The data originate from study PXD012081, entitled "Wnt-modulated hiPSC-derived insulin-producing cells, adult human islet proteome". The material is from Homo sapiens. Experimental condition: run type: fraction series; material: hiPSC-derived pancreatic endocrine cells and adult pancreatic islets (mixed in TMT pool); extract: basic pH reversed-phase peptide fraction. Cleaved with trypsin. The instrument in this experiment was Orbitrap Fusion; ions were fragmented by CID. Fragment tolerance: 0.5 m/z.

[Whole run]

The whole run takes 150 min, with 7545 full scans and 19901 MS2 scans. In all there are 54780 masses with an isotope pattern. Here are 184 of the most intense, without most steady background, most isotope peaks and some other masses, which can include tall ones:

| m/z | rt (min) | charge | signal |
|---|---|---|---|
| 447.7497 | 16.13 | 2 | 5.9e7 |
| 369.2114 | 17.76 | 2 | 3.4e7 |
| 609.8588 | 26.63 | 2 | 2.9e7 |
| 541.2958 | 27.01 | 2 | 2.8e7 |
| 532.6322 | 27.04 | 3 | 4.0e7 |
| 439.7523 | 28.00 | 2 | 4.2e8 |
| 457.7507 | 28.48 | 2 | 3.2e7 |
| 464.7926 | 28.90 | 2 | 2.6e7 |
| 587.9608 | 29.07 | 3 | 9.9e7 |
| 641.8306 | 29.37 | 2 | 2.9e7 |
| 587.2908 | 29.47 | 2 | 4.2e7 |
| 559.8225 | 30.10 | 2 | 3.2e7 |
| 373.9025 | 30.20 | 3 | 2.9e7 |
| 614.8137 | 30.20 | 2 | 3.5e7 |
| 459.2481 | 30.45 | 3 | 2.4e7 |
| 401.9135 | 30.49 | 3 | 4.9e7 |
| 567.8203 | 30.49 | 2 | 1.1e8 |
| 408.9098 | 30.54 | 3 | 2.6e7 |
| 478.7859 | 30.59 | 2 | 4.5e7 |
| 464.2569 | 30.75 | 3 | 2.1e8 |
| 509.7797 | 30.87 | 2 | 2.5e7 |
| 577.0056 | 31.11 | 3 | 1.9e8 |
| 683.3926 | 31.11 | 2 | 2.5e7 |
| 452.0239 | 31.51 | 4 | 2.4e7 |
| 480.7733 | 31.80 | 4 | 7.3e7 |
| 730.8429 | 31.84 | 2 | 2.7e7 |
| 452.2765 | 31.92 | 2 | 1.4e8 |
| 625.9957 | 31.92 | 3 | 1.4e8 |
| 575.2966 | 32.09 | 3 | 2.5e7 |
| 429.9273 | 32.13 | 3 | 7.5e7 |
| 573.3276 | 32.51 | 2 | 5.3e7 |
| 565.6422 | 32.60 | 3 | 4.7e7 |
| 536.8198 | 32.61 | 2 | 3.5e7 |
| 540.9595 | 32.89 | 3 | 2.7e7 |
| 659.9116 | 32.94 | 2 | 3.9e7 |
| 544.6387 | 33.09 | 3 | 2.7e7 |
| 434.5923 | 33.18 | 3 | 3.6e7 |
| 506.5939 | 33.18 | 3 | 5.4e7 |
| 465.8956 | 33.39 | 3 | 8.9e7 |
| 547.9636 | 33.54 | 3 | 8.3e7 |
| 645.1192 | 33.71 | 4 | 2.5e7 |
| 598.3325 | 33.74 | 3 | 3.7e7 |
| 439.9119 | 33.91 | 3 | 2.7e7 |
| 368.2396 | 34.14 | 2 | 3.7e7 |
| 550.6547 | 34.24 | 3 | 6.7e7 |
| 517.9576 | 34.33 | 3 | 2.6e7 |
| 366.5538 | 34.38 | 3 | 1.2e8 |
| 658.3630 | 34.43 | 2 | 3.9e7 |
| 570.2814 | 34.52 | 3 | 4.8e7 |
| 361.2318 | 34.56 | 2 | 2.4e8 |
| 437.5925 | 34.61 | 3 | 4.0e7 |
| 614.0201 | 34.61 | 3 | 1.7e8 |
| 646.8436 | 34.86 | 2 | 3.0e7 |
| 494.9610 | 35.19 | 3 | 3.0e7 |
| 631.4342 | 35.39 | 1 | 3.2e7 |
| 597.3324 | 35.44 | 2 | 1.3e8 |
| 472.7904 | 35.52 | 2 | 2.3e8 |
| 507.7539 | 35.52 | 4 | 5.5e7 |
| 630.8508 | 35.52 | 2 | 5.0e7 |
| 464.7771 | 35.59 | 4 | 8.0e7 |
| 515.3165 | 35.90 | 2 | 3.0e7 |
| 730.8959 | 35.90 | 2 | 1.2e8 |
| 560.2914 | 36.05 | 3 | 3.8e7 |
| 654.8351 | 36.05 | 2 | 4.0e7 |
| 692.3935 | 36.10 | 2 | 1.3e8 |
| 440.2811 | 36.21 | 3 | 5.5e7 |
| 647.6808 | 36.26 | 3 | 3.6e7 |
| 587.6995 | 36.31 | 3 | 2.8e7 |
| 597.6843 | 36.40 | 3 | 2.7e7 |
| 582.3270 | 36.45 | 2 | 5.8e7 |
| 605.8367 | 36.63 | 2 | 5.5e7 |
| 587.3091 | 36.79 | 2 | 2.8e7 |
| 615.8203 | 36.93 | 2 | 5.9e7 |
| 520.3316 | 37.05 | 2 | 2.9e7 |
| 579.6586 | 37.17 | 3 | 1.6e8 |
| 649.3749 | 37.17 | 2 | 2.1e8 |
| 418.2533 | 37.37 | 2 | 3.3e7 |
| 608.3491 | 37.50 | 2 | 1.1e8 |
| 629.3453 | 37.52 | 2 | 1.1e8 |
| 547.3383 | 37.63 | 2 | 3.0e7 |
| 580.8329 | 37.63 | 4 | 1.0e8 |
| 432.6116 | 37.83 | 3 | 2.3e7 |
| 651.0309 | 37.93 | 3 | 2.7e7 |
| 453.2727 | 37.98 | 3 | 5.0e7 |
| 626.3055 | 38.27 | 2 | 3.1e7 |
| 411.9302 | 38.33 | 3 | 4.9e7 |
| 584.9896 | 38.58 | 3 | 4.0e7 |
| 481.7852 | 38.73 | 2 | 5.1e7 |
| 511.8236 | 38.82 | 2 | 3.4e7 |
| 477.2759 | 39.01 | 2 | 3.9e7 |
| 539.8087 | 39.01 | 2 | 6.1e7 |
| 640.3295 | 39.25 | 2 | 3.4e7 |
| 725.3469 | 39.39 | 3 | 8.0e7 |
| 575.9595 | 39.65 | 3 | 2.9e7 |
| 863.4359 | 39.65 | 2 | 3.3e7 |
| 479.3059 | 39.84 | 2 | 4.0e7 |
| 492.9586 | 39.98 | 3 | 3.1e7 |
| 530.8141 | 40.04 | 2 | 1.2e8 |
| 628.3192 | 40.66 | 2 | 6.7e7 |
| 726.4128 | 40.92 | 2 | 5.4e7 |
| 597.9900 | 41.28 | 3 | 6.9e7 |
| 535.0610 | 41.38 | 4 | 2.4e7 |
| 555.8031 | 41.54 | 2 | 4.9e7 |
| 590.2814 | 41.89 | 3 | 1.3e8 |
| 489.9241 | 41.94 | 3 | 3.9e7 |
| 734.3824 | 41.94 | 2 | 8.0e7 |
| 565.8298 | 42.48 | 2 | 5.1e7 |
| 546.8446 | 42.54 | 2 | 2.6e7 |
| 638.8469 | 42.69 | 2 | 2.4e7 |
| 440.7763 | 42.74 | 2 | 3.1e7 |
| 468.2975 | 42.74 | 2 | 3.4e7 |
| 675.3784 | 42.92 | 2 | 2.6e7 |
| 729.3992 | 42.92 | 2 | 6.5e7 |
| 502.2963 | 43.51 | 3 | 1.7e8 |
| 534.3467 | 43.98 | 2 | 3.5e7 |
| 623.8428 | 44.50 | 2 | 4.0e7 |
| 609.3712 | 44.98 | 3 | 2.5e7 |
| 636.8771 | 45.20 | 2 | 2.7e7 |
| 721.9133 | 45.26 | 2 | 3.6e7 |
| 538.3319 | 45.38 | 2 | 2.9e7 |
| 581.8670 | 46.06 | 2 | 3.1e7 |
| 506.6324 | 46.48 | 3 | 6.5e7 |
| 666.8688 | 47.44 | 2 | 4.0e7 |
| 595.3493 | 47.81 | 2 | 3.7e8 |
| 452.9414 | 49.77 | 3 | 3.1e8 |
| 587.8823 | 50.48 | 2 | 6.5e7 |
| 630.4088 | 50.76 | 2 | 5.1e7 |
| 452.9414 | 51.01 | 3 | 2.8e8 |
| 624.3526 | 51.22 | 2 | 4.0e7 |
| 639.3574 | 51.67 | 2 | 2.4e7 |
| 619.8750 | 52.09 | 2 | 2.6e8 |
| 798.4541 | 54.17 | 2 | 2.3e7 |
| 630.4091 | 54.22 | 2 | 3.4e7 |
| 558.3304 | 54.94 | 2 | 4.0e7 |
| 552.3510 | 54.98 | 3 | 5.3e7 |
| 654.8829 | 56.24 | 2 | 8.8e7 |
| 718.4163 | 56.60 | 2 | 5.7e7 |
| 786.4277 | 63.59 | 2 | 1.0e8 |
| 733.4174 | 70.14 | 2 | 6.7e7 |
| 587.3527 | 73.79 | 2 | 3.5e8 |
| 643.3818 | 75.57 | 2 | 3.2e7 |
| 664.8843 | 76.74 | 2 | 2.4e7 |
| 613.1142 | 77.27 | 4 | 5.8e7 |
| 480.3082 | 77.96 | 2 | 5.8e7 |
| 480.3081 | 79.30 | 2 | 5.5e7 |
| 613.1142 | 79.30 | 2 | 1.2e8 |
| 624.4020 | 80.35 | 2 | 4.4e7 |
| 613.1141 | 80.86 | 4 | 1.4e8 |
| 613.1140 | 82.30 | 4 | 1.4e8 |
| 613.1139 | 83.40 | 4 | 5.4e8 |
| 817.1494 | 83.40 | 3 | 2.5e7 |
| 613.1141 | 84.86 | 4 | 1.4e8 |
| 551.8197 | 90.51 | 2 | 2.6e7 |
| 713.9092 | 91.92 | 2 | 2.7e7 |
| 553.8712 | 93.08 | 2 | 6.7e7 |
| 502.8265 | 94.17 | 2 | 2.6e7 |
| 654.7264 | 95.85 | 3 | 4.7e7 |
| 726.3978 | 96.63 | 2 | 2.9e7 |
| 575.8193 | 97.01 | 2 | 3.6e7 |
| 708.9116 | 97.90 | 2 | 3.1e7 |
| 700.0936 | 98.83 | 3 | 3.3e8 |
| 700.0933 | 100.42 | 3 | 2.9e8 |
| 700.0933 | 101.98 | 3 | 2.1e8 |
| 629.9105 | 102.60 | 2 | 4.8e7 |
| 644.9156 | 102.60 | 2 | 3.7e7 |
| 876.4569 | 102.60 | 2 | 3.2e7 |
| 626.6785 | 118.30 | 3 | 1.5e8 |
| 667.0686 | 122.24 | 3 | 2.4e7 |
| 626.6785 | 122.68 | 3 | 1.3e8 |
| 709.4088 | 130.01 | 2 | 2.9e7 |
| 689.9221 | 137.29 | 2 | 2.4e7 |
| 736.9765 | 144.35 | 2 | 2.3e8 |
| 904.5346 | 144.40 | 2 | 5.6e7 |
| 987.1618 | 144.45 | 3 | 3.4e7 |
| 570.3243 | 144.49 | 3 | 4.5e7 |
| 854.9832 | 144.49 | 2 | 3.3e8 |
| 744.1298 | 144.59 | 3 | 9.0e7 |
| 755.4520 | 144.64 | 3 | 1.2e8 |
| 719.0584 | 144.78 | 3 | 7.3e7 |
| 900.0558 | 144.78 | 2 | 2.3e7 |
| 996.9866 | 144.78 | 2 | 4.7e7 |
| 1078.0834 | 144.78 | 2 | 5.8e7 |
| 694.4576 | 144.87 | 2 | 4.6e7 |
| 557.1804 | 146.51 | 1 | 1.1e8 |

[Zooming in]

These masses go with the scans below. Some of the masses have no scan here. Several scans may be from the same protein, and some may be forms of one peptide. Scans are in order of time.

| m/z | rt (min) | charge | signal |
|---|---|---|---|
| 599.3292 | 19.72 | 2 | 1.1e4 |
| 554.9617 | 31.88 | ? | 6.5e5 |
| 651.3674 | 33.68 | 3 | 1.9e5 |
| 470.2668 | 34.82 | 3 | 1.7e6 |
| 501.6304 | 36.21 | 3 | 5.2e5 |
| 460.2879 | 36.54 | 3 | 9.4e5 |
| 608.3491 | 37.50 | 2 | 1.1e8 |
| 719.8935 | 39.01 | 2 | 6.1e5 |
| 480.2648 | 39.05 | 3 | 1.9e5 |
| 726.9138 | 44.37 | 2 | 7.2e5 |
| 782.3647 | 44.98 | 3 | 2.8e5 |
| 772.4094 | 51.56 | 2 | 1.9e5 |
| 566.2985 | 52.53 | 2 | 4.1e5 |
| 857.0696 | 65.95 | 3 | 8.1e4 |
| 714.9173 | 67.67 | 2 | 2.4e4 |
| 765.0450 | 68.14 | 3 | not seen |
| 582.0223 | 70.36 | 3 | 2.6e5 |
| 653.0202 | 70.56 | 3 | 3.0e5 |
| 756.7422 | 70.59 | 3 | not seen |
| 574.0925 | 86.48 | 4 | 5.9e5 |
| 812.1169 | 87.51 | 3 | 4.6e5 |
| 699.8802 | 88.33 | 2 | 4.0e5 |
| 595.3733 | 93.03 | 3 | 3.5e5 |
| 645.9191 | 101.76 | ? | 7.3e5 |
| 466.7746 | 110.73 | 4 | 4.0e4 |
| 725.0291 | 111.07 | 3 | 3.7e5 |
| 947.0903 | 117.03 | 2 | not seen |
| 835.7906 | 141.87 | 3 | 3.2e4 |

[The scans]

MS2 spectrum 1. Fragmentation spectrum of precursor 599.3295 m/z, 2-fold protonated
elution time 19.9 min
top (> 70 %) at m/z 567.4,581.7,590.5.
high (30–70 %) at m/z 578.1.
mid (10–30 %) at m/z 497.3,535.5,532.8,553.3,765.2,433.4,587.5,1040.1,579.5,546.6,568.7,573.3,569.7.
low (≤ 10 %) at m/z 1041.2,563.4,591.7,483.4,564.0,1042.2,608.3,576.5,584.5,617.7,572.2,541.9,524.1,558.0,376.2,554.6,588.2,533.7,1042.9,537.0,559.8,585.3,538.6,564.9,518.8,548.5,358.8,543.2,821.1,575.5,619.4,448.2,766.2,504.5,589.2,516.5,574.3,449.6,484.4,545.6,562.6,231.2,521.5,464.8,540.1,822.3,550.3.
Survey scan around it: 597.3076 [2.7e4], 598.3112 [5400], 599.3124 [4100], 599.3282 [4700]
Best match: (tmt)-FSDADGK(tmt)
Certainty: 0.98
Source protein: E3 ubiquitin-protein ligase RNF220 (RNF220, Q5VTB9)
Peaks accounted for: 433.4 = y2; 548.5 = y3; 579.5 = b3; 590.5 = precursor-18^2+; 619.4 = y4

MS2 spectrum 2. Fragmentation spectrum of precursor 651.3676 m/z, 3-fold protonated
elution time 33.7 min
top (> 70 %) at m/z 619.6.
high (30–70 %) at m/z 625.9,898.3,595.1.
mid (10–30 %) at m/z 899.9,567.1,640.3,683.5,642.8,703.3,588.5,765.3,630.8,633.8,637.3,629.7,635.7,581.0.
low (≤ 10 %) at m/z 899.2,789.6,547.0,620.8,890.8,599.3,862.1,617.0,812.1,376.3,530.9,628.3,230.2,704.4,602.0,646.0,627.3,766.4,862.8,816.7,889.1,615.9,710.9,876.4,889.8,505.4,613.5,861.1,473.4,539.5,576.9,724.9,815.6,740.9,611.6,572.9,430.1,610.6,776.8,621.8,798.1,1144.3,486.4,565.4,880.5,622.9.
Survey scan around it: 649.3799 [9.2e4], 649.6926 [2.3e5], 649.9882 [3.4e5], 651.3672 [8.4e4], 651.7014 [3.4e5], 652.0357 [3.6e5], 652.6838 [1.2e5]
Best match: no reliable match

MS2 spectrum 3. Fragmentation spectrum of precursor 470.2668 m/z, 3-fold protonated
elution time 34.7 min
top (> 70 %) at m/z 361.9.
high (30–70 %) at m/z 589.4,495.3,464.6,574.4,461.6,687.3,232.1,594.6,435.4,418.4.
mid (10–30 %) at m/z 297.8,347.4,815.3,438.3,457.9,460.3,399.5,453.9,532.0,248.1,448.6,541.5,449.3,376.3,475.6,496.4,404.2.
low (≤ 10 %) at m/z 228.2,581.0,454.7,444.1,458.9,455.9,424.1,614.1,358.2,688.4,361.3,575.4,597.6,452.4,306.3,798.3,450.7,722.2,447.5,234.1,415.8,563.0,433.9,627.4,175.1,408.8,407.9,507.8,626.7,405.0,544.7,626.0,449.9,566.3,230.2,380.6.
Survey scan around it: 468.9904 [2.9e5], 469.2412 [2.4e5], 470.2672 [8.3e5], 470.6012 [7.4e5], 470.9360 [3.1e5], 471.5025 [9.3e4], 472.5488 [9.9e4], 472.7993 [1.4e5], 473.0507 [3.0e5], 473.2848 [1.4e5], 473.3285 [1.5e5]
Best match: (tmt)-QHVQINLN(deam)GR
Certainty: 0.99
Source protein: RNA N(6)-adenosine-methyltransferase METTL16 (METTL16, Q86W50)
Peaks accounted for: 175.1 = y1; 232.1 = y2; 248.1 = b2^2+; 297.8 = b3^2+; 347.4 = y3; 358.2 = b1; 361.9 = b4^2+; 418.4 = b5^2+; 457.9 = y8^2+; 460.3 = y4; 464.6 = precursor-18^3+; 475.6 = b6^2+; 495.3 = b2; 496.4 = b2 isotope; 532.0 = b7^2+; 574.4 = y5; 575.4 = y5 isotope; 589.4 = b8^2+; 594.6 = b3; 687.3 = y6; 688.4 = y6 isotope; 815.3 = y7

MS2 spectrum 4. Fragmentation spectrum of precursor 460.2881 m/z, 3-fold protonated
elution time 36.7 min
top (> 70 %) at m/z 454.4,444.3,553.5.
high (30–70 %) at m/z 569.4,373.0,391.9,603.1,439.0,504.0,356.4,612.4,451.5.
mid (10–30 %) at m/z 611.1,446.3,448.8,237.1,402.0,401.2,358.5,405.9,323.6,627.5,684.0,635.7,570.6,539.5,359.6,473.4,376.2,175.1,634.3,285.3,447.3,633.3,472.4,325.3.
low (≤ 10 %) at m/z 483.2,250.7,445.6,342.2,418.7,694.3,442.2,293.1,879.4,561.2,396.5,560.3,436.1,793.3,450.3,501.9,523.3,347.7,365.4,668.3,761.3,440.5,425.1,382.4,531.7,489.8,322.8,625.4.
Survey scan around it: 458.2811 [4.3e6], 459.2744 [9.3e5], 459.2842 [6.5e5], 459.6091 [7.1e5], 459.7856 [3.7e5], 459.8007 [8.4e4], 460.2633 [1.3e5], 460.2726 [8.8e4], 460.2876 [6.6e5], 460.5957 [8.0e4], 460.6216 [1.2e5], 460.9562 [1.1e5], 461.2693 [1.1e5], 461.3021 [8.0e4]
Best match: (tmt)-RNPNVPVVVR
Certainty: 0.99
Source protein: Pleckstrin homology domain-containing family A member 7 (PLEKHA7, Q6IQ23)
Peaks accounted for: 175.1 = y1; 250.7 = b2^2+; 285.3 = y5^2+; 356.4 = b4^2+; 373.0 = y3; 391.9 = y7^2+; 405.9 = b5^2+; 440.5 = y8^2+; 472.4 = y4; 483.2 = b2-17; 504.0 = b7^2+; 553.5 = b8^2+; 569.4 = y5 or a3; 603.1 = b9^2+; 668.3 = y6; 694.3 = b4-17; 879.4 = y8

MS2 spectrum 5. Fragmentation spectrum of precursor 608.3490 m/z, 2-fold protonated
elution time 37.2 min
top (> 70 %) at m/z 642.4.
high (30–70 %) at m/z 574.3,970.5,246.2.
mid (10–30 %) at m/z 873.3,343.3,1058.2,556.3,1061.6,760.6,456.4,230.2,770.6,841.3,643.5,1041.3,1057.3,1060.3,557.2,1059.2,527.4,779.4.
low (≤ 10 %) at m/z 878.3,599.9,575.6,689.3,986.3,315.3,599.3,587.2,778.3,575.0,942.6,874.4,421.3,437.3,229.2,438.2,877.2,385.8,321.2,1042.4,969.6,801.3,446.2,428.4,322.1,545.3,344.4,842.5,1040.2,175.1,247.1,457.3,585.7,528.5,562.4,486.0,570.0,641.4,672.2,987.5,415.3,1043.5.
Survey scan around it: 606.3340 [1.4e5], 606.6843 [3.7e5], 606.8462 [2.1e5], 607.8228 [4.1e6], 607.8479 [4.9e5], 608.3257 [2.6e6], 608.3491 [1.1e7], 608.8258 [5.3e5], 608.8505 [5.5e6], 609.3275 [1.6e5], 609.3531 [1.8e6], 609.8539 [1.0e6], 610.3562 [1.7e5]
Best match: (tmt)-LLADQAEAR
Certainty: 0.99
Source protein: Large ribosomal subunit protein eL19 (RPL19, P84098)
Peaks accounted for: 175.1 = y1; 229.2 = y2-17; 246.2 = y2; 315.3 = a1; 343.3 = b1; 437.3 = y8^2+; 446.2 = y4; 456.4 = b2; 457.3 = b2 isotope; 527.4 = b3; 528.5 = b3 isotope; 556.3 = y5-18; 574.3 = y5; 599.3 = precursor-18^2+; 642.4 = b4; 643.5 = b4 isotope; 689.3 = y6; 760.6 = y7; 770.6 = b5; 841.3 = b6; 842.5 = b6 isotope; 873.3 = y8; 874.4 = y8 isotope; 942.6 = a7; 970.5 = b7

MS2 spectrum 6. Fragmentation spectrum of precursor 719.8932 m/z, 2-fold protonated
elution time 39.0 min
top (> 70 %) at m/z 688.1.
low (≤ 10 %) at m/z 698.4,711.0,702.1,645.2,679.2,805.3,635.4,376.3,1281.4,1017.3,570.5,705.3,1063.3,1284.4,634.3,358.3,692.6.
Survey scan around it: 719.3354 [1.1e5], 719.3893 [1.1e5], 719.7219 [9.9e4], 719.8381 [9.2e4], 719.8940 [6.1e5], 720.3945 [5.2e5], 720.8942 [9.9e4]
Best match: (tmt)-QM(ox)EGIC(cam)VK(tmt)
Certainty: 0.90
Source protein: Protein disulfide isomerase CRELD1 (CRELD1, Q96HD1)
Peaks accounted for: 376.3 = y1; 634.3 = b3; 635.4 = y3; 711.0 = precursor-18^2+; 805.3 = y5

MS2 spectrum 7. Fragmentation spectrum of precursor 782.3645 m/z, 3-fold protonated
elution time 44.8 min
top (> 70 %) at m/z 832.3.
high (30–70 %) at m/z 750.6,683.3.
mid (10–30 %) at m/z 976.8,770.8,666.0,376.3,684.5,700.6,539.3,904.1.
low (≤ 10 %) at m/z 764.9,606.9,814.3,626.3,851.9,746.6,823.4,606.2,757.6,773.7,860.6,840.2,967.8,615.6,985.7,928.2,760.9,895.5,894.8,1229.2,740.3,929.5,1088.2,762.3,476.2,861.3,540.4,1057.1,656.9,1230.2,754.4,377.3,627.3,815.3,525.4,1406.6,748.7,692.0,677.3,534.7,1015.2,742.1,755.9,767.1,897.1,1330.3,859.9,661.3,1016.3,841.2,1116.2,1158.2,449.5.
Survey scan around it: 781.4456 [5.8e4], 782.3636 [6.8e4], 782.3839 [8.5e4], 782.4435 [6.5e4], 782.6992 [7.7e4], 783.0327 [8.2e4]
Best match: (tmt)-SDSGTYGC(cam)TATSNMGSYK(tmt)
Certainty: 0.99
Source protein: Cell adhesion molecule 3 (CADM3, Q8N126)
Peaks accounted for: 376.3 = y1; 377.3 = y1 isotope; 539.3 = y2; 540.4 = y2 isotope; 626.3 = y3; 627.3 = y3 isotope; 666.0 = b11^2+; 677.3 = b5; 683.3 = y4; 814.3 = y5; 815.3 = y5 isotope; 832.3 = b14^2+; 860.6 = b15^2+; 904.1 = b16^2+

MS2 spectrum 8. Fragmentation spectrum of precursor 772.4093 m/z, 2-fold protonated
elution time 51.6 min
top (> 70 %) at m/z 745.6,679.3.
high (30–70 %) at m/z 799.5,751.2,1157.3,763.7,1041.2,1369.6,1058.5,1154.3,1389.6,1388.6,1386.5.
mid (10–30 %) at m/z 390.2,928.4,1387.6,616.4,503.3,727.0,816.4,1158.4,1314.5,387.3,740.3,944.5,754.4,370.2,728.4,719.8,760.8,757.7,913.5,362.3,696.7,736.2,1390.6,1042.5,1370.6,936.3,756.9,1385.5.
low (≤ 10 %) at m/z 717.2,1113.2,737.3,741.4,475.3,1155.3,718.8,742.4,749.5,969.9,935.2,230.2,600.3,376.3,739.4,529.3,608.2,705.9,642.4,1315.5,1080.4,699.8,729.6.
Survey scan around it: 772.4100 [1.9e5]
Best match: (tmt)-C(cam)ILEAQNVPDR
Certainty: 0.99
Source protein: Immunoglobulin superfamily member 3 (IGSF3, O75054)
Peaks accounted for: 362.3 = a1; 370.2 = y3-17; 387.3 = y3; 390.2 = b1; 475.3 = a2; 503.3 = b2; 600.3 = y5; 616.4 = b3; 728.4 = y6; 745.6 = b4; 763.7 = precursor-18^2+; 799.5 = y7; 816.4 = b5; 928.4 = y8; 944.5 = b6; 1041.2 = y9; 1058.5 = b7; 1154.3 = y10; 1155.3 = y10 isotope; 1369.6 = b10; 1370.6 = b10 isotope

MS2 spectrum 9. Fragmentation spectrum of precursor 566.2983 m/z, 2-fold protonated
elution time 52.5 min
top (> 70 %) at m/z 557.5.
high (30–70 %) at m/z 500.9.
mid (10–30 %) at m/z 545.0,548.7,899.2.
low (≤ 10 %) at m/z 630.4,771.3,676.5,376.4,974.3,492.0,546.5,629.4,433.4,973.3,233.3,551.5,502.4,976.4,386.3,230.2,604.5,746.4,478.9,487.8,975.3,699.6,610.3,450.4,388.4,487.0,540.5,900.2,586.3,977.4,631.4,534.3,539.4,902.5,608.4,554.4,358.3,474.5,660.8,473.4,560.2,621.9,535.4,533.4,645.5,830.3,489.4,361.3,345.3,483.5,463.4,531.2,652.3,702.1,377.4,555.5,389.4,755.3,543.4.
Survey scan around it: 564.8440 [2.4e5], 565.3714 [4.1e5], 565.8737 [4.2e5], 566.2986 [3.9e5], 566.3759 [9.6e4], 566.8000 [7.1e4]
Best match: none found

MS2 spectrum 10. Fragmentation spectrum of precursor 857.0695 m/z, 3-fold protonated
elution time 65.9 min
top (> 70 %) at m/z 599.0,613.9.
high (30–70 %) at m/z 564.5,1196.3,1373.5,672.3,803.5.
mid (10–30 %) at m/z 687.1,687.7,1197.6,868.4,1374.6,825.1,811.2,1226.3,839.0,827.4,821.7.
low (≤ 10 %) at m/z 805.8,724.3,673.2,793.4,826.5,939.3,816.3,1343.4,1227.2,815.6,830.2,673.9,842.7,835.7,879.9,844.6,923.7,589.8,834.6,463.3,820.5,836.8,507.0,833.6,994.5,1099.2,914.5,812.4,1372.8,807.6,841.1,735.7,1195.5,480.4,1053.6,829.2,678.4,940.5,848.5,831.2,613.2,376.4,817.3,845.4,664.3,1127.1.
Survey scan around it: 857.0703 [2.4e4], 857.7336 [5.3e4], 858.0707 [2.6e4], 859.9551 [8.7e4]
Best match: (tmt)-LHGEGC(cam)EDVFPC(cam)AGSC(cam)TSK(tmt)
Certainty: 0.99
Source protein: Inositol polyphosphate-4-phosphatase type I A (INPP4A, Q96PE3)
Peaks accounted for: 480.4 = b2; 564.5 = y3 or b8^2+; 599.0 = y9^2+; 613.9 = b9^2+; 672.3 = y10^2+; 687.1 = b10^2+; 724.3 = y4; 735.7 = b11^2+; 811.2 = y5; 812.4 = y5 isotope; 868.4 = y6; 879.9 = b14^2+; 939.3 = y7; 1196.3 = y9; 1226.3 = b9; 1227.2 = b9 isotope; 1343.4 = y10; 1373.5 = b10; 1374.6 = b10 isotope

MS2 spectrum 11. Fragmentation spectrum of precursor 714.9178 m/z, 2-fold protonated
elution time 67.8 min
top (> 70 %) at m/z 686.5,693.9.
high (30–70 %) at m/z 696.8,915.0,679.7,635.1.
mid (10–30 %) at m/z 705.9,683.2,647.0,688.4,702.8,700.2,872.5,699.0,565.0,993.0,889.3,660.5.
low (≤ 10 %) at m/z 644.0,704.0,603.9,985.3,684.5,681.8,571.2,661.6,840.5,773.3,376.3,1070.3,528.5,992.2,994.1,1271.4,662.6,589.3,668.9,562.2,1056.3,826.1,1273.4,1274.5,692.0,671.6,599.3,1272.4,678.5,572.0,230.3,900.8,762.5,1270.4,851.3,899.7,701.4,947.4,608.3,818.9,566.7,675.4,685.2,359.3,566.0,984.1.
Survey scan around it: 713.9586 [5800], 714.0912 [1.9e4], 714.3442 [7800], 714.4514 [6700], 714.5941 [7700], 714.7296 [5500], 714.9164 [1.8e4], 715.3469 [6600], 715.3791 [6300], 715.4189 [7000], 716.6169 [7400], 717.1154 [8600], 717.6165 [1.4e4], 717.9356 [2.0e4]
Best match: (tmt)-ETQ(deam)ALVLAPTR
Certainty: 0.50
Competing matches: another sequence or form, probability 0.50
Source protein: Eukaryotic initiation factor 4A-II (EIF4A2, Q14240), if the peptide is right
Peaks accounted for: 359.3 = b1; 571.2 = b3-18; 589.3 = b3; 660.5 = b4; 705.9 = precursor-18^2+; 773.3 = b5; 840.5 = y8; 872.5 = b6

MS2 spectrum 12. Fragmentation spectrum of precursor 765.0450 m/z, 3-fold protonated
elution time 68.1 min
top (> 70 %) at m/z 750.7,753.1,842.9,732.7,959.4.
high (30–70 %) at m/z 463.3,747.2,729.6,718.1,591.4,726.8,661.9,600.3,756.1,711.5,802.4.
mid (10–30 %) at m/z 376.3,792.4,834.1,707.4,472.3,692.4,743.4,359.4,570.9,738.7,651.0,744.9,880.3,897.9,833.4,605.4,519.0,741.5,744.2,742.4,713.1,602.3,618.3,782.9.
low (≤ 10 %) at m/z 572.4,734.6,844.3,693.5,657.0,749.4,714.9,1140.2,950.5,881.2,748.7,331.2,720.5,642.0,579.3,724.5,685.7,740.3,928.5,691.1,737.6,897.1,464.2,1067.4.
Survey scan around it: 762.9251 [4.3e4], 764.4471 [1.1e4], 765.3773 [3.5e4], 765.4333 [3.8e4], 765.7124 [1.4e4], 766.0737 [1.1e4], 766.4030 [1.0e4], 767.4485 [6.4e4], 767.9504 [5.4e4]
Best match: (tmt)-GGYNEFNEC(cam)LSTTQSK(tmt)
Certainty: 0.99
Source protein: Zinc finger protein 141 (ZNF141, Q15928)
Peaks accounted for: 376.3 = y1; 463.3 = y2; 464.2 = y2 isotope; 570.9 = b8^2+; 591.4 = y3; 651.0 = b9^2+; 692.4 = y4; 693.5 = y4 isotope; 707.4 = b10^2+; 750.7 = b11^2+; 792.4 = b12-18^2+; 842.9 = b13-18^2+; 950.5 = b15-18^2+; 959.4 = b15^2+

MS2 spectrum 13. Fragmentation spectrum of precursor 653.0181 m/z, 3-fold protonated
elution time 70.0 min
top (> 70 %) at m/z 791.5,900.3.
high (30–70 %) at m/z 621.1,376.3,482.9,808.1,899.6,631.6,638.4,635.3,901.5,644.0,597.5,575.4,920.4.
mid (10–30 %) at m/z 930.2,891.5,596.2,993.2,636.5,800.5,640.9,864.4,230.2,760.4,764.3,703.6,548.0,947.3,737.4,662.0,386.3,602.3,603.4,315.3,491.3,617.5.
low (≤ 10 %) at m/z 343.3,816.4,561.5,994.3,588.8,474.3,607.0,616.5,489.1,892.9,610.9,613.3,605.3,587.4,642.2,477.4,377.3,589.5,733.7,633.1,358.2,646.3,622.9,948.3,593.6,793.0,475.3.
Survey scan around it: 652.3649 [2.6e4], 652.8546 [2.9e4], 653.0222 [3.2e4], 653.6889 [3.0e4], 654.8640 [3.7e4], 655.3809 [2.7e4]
Best match: (tmt)-IYEENDRAVFDK(tmt)
Certainty: 0.99
Source protein: Secretogranin-3 (SCG3, Q8WXD2)
Peaks accounted for: 315.3 = a1; 343.3 = b1; 358.2 = y1-18; 376.3 = y1; 377.3 = y1 isotope; 482.9 = y6^2+; 491.3 = y2; 575.4 = b7^2+; 597.5 = y8^2+; 610.9 = b8^2+; 617.5 = b3-18; 635.3 = b3; 638.4 = y3; 662.0 = y9^2+; 737.4 = y4; 764.3 = b4; 791.5 = b11^2+; 808.1 = y11^2+

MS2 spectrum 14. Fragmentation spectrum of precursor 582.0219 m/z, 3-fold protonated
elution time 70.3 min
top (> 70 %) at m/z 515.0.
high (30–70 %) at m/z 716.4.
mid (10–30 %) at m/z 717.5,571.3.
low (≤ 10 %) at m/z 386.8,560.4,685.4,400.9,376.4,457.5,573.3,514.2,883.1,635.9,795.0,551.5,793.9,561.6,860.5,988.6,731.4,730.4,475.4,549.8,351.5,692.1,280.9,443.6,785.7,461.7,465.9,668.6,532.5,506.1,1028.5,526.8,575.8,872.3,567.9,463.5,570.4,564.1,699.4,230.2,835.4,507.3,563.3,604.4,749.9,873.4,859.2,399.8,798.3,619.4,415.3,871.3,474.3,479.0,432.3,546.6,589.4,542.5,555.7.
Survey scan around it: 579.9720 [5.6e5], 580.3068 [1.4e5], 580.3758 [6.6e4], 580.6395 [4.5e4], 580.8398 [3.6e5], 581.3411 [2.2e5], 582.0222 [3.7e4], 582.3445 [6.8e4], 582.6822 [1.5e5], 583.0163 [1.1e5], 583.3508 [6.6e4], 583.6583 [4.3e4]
Best match: (tmt)-K(tmt)NVIDPPIYAR
Certainty: 0.99
Source protein: EGF-like repeat and discoidin I-like domain-containing protein 3 (EDIL3, O43854)
Peaks accounted for: 351.5 = b2^2+; 400.9 = b3^2+; 457.5 = b4^2+; 515.0 = b5^2+; 571.3 = y10-17^2+; 716.4 = y6; 717.5 = y6 isotope

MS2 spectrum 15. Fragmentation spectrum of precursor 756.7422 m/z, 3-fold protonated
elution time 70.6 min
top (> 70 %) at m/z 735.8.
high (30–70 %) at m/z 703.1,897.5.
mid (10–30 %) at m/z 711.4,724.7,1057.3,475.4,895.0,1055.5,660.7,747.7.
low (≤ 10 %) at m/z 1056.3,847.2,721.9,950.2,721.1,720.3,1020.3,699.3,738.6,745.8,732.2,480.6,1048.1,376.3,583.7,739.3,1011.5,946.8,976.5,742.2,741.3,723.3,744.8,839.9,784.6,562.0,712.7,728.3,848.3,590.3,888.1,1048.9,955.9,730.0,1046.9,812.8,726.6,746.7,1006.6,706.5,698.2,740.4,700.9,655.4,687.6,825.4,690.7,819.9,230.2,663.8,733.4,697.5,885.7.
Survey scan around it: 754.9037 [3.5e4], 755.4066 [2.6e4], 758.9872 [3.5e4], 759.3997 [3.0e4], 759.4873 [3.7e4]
Best match: (tmt)-SYPNEEK(tmt)DAWDVK(tmt)
Certainty: 0.99
Source protein: Disintegrin and metalloproteinase domain-containing protein 17 (ADAM17, P78536)
Peaks accounted for: 376.3 = y1; 475.4 = y2; 590.3 = y3; 660.7 = y7^2+; 711.4 = b8^2+; 724.7 = y8^2+; 895.0 = y11^2+; 897.5 = b11^2+; 976.5 = y12^2+

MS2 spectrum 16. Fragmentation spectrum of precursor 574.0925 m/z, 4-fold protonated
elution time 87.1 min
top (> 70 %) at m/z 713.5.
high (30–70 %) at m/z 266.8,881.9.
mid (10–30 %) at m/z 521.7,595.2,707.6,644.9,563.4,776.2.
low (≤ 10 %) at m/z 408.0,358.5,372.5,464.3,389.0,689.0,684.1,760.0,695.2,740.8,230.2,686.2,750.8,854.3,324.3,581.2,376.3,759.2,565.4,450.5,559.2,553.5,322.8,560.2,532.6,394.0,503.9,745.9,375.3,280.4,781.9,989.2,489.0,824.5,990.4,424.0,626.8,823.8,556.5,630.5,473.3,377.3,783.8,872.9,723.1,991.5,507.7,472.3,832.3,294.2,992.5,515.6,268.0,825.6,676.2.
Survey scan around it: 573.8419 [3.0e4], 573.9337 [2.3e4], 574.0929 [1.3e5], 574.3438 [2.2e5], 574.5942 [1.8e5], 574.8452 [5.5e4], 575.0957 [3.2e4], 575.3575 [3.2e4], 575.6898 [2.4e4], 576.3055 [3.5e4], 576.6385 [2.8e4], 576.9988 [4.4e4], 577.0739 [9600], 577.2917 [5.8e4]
Best match: (tmt)-K(tmt)GVAINFVTEEDK(tmt)R
Certainty: 0.99
Source protein: Eukaryotic initiation factor 4A-II (EIF4A2, Q14240)
Peaks accounted for: 266.8 = y2^2+; 322.8 = b2^2+; 372.5 = b3^2+; 408.0 = b4^2+; 464.3 = b5^2+; 521.7 = b6^2+; 532.6 = y2; 553.5 = y7^2+; 595.2 = b7^2+; 626.8 = y8^2+; 644.9 = b8^2+; 684.1 = y9^2+; 695.2 = b9^2+; 707.6 = b13^3+; 776.2 = y11^2+ or y4; 881.9 = b12^2+

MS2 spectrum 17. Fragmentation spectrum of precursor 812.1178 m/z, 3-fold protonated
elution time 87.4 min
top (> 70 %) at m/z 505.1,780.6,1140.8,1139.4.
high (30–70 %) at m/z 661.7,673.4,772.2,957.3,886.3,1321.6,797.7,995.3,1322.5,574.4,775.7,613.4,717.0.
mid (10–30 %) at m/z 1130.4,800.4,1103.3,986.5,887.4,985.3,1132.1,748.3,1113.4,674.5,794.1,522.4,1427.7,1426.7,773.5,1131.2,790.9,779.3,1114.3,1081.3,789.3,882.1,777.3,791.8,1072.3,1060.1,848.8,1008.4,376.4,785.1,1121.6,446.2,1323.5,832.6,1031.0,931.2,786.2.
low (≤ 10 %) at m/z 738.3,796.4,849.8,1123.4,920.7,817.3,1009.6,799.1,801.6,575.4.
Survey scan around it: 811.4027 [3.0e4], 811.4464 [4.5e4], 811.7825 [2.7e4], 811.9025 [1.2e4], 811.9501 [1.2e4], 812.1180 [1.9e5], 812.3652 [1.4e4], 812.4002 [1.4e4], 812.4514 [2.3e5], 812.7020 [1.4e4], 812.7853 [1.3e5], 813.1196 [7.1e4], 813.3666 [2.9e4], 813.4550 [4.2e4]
Best match: (tmt)-SEGAVVNVQPTDK(tmt)EFTVR
Certainty: 0.99
Source protein: Immunoglobulin superfamily member 3 (IGSF3, O75054)
Peaks accounted for: 446.2 = b2; 522.4 = y4; 574.4 = b4; 575.4 = b4 isotope; 661.7 = y9^2+; 673.4 = b5; 674.5 = b5 isotope; 772.2 = b6; 886.3 = b7; 887.4 = b7 isotope; 931.2 = y14^2+; 985.3 = b8; 995.3 = y16^2+; 1008.4 = y6; 1060.1 = y17^2+; 1081.3 = b16^2+; 1113.4 = b9; 1114.3 = b9 isotope; 1121.6 = b17-18^2+; 1123.4 = y7; 1130.4 = b17^2+; 1321.6 = y9; 1322.5 = y9 isotope; 1426.7 = b12; 1427.7 = b12 isotope

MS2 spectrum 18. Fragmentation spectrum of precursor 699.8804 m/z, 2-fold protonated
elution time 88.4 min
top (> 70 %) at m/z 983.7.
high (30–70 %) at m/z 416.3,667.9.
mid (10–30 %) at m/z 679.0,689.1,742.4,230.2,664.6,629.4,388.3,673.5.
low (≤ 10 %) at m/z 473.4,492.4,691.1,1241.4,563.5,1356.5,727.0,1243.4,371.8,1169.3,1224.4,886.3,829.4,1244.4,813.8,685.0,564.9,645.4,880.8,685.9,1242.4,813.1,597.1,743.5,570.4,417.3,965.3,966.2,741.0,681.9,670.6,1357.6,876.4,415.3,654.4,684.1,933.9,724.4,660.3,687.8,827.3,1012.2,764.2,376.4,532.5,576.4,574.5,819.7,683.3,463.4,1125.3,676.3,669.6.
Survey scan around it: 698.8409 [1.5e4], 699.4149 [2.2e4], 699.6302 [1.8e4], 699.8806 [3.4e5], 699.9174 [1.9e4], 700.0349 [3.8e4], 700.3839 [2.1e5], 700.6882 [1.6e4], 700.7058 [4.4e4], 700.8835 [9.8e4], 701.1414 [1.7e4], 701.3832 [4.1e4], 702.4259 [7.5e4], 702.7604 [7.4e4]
Best match: (tmt)-WPGPC(cam)ANLVR
Certainty: 0.99
Source protein: Isoform 2 of Collagen alpha-1(XXVI) chain (COL26A1, Q96A83-2)
Peaks accounted for: 388.3 = a1; 415.3 = y7^2+; 416.3 = b1; 417.3 = b1 isotope; 492.4 = y9^2+; 570.4 = b3; 691.1 = precursor-18^2+; 827.3 = b5; 829.4 = y7; 983.7 = y9

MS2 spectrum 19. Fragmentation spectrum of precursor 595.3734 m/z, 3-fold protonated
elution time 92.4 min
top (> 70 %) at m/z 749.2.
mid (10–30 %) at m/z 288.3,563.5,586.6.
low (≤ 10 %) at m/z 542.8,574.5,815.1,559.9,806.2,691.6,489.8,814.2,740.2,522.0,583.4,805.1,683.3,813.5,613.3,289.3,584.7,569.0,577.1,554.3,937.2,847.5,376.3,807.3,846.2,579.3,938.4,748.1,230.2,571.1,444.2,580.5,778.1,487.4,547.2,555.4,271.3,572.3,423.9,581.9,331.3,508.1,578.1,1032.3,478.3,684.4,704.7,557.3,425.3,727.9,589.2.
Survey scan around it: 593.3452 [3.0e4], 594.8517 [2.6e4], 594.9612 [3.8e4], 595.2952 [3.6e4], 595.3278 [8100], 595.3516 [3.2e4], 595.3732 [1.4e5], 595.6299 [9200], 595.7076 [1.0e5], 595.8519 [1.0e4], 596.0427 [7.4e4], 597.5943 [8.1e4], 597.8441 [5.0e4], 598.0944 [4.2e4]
Best match: (tmt)-TIIQK(tmt)EPIDLR
Certainty: 0.99
Source protein: Neural cell adhesion molecule L1 (L1CAM, P32004)
Peaks accounted for: 288.3 = y2; 522.0 = b5^2+; 586.6 = b6^2+; 613.3 = y5; 691.6 = b8^2+; 740.2 = b9-18^2+; 749.2 = b9^2+

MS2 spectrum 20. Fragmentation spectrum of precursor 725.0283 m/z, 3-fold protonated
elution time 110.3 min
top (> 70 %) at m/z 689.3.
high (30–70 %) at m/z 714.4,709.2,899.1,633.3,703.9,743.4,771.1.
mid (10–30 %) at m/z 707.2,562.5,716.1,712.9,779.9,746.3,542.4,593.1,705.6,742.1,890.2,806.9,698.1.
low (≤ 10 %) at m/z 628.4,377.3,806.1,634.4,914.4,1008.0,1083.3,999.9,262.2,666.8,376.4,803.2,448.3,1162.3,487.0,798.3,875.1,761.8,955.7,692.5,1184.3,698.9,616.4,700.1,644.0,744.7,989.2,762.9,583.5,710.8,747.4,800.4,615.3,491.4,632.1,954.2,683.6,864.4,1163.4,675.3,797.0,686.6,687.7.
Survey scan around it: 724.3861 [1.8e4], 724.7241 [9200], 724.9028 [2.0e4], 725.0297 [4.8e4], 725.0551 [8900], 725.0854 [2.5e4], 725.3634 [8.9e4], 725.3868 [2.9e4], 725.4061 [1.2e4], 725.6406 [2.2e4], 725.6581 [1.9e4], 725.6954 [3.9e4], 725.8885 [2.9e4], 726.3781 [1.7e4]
Best match: (tmt)-VWLDPNETNEIANAN(deam)SR
Certainty: 0.80
Competing matches: (tmt)-VWLDPNETNEIAN(deam)ANSR, probability 0.05
The fragments leave the site open.
Source protein: Large ribosomal subunit protein eL19 (RPL19, P84098)
Peaks accounted for (top candidate): 262.2 = y2; 377.3 = y3; 448.3 = y4; 542.4 = b7^2+; 562.5 = y5; 593.1 = b8^2+; 615.3 = y6-18; 616.4 = y6-17; 628.4 = b3; 633.3 = y6; 634.4 = y6 isotope; 705.6 = b10-18^2+; 714.4 = b10^2+; 716.1 = y13^2+; 743.4 = b4; 746.3 = y7; 747.4 = y7 isotope; 771.1 = b11^2+; 806.9 = b12^2+; 890.2 = b14-18^2+; 899.1 = b14^2+; 914.4 = y16-17^2+ or y16-18^2+; 999.9 = b16^2+

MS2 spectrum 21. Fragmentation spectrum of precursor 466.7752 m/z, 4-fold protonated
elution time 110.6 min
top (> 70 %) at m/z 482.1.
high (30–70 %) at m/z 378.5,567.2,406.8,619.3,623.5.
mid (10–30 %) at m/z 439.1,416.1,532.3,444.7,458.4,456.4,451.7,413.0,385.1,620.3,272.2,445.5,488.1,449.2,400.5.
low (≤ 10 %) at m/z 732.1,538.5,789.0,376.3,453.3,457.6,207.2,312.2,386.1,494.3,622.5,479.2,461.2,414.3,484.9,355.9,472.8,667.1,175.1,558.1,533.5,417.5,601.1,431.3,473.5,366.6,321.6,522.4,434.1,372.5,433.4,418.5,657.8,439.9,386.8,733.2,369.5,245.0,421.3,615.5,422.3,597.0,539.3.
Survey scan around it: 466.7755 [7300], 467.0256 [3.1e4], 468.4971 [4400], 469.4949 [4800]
Best match: (tmt)-RLPNN(deam)HIGISFIPR
Certainty: 0.50
Competing matches: (tmt)-RLPN(deam)NHIGISFIPR, probability 0.40
The fragments leave the site open.
Source protein: Filamin-B (FLNB, O75369)
Peaks accounted for (top candidate): 175.1 = y1; 272.2 = y2; 378.5 = b8^3+; 385.1 = y3; 416.1 = b9^3+; 451.7 = y8^2+; 482.1 = b6^2+; 532.3 = y4; 538.5 = b7^2+; 567.2 = b8^2+; 619.3 = y5; 620.3 = y5 isotope; 623.5 = b9^2+

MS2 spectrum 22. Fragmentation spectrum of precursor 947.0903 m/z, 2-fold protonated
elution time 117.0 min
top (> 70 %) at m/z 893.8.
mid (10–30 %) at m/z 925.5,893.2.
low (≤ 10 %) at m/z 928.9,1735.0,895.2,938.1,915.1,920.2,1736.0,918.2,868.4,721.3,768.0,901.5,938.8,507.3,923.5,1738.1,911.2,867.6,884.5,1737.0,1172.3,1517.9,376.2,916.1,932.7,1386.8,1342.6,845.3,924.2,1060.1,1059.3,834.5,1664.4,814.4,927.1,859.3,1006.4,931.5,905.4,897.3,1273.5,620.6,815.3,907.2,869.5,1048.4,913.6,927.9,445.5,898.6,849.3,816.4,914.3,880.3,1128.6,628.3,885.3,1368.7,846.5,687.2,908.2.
Best match: (tmt)-EK(tmt)ETLITIMK(tmt)
Certainty: 0.90
Source protein: Secretogranin-3 (SCG3, Q8WXD2)
Peaks accounted for: 376.2 = y1; 507.3 = y2; 721.3 = y4; 768.0 = y9^2+; 938.1 = precursor-18^2+; 1386.8 = b8

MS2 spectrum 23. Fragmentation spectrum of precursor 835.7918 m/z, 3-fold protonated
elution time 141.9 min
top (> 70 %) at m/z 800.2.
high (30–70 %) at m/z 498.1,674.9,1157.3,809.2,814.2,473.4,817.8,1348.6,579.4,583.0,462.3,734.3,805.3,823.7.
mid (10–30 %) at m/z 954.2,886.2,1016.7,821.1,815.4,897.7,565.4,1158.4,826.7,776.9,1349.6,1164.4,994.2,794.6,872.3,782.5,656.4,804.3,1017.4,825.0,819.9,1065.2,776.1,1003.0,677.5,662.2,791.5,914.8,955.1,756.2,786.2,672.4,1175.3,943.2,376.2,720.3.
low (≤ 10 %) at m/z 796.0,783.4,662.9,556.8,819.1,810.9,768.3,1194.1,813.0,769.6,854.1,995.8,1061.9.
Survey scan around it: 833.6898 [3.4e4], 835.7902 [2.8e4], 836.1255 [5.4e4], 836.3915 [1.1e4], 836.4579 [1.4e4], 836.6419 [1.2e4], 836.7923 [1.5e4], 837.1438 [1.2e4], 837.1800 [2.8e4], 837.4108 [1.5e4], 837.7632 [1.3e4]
Best match: (tmt)-EIISHNAYPSPLGYGGFPK(tmt)
Certainty: 0.99
Source protein: Methionine aminopeptidase 1D, mitochondrial (METAP1D, Q6UB28)
Peaks accounted for: 376.2 = y1; 462.3 = b6^2+; 473.4 = y2; 498.1 = b7^2+; 579.4 = b8^2+; 583.0 = y9^2+; 662.2 = b10-18^2+; 672.4 = b4; 674.9 = y11^2+; 677.5 = y4; 734.3 = y5; 756.2 = y12^2+; 776.1 = b12^2+; 796.0 = b13-18^2+; 805.3 = b13^2+; 809.2 = b5; 886.2 = b14^2+; 914.8 = b15^2+; 943.2 = b16^2+; 954.2 = y7; 955.1 = y7 isotope; 994.2 = b7; 1157.3 = b8; 1158.4 = b8 isotope; 1164.4 = y9; 1348.6 = y11; 1349.6 = y11 isotope

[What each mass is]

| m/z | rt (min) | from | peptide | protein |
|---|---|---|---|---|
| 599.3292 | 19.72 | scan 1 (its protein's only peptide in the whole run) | (tmt)-FSDADGK(tmt) | RNF220 (rests on one peptide) |
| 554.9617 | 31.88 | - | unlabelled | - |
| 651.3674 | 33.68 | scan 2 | unlabelled | - |
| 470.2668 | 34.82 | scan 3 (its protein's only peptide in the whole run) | (tmt)-QHVQINLN(deam)GR | METTL16 (rests on one peptide) |
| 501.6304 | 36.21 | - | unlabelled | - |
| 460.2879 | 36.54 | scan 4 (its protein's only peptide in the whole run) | (tmt)-RNPNVPVVVR | PLEKHA7 (rests on one peptide) |
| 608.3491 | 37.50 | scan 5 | (tmt)-LLADQAEAR | RPL19 |
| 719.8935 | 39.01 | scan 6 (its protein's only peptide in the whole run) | (tmt)-QM(ox)EGIC(cam)VK(tmt) | CRELD1 (rests on one peptide) |
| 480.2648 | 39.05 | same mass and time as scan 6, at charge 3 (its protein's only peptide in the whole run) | (tmt)-QM(ox)EGIC(cam)VK(tmt) | CRELD1 (rests on one peptide) |
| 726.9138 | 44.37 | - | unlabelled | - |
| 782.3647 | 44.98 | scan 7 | (tmt)-SDSGTYGC(cam)TATSNMGSYK(tmt) | CADM3 |
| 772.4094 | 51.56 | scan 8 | (tmt)-C(cam)ILEAQNVPDR | IGSF3 |
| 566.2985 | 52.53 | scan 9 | unlabelled | - |
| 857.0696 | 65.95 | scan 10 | (tmt)-LHGEGC(cam)EDVFPC(cam)AGSC(cam)TSK(tmt) | INPP4A |
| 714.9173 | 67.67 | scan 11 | (tmt)-ETQ(deam)ALVLAPTR (uncertain) | EIF4A2, if the peptide is right |
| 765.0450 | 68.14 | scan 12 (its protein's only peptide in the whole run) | (tmt)-GGYNEFNEC(cam)LSTTQSK(tmt) | ZNF141 (rests on one peptide) |
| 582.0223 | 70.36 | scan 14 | (tmt)-K(tmt)NVIDPPIYAR | EDIL3 |
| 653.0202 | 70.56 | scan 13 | (tmt)-IYEENDRAVFDK(tmt) | SCG3 |
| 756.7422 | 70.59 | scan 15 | (tmt)-SYPNEEK(tmt)DAWDVK(tmt) | ADAM17 |
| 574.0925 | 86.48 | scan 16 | (tmt)-K(tmt)GVAINFVTEEDK(tmt)R | EIF4A2 |
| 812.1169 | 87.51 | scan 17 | (tmt)-SEGAVVNVQPTDK(tmt)EFTVR | IGSF3 |
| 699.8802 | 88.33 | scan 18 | (tmt)-WPGPC(cam)ANLVR | COL26A1 |
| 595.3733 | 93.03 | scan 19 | (tmt)-TIIQK(tmt)EPIDLR | L1CAM |
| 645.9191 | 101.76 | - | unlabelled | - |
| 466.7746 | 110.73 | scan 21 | (tmt)-RLPNN(deam)HIGISFIPR (site uncertain) | FLNB |
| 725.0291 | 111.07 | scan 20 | (tmt)-VWLDPNETNEIANAN(deam)SR (site uncertain) | RPL19 |
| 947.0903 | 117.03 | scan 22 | (tmt)-EK(tmt)ETLITIMK(tmt) | SCG3 |
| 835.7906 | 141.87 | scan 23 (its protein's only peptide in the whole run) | (tmt)-EIISHNAYPSPLGYGGFPK(tmt) | METAP1D (rests on one peptide) |

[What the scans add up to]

- Scans 5 and 20: 2 peptides of Large ribosomal subunit protein eL19 (RPL19, P84098). These scans cover residues 22-38 and 154-162 of its 196 residues.
- Scans 8 and 17: 2 peptides of Immunoglobulin superfamily member 3 (IGSF3, O75054). These scans cover residues 267-284 and 302-312 of its 1194 residues.
- Scans 13 and 22: 2 peptides of Secretogranin-3 (SCG3, Q8WXD2). These scans cover residues 159-170 and 295-304 of its 468 residues.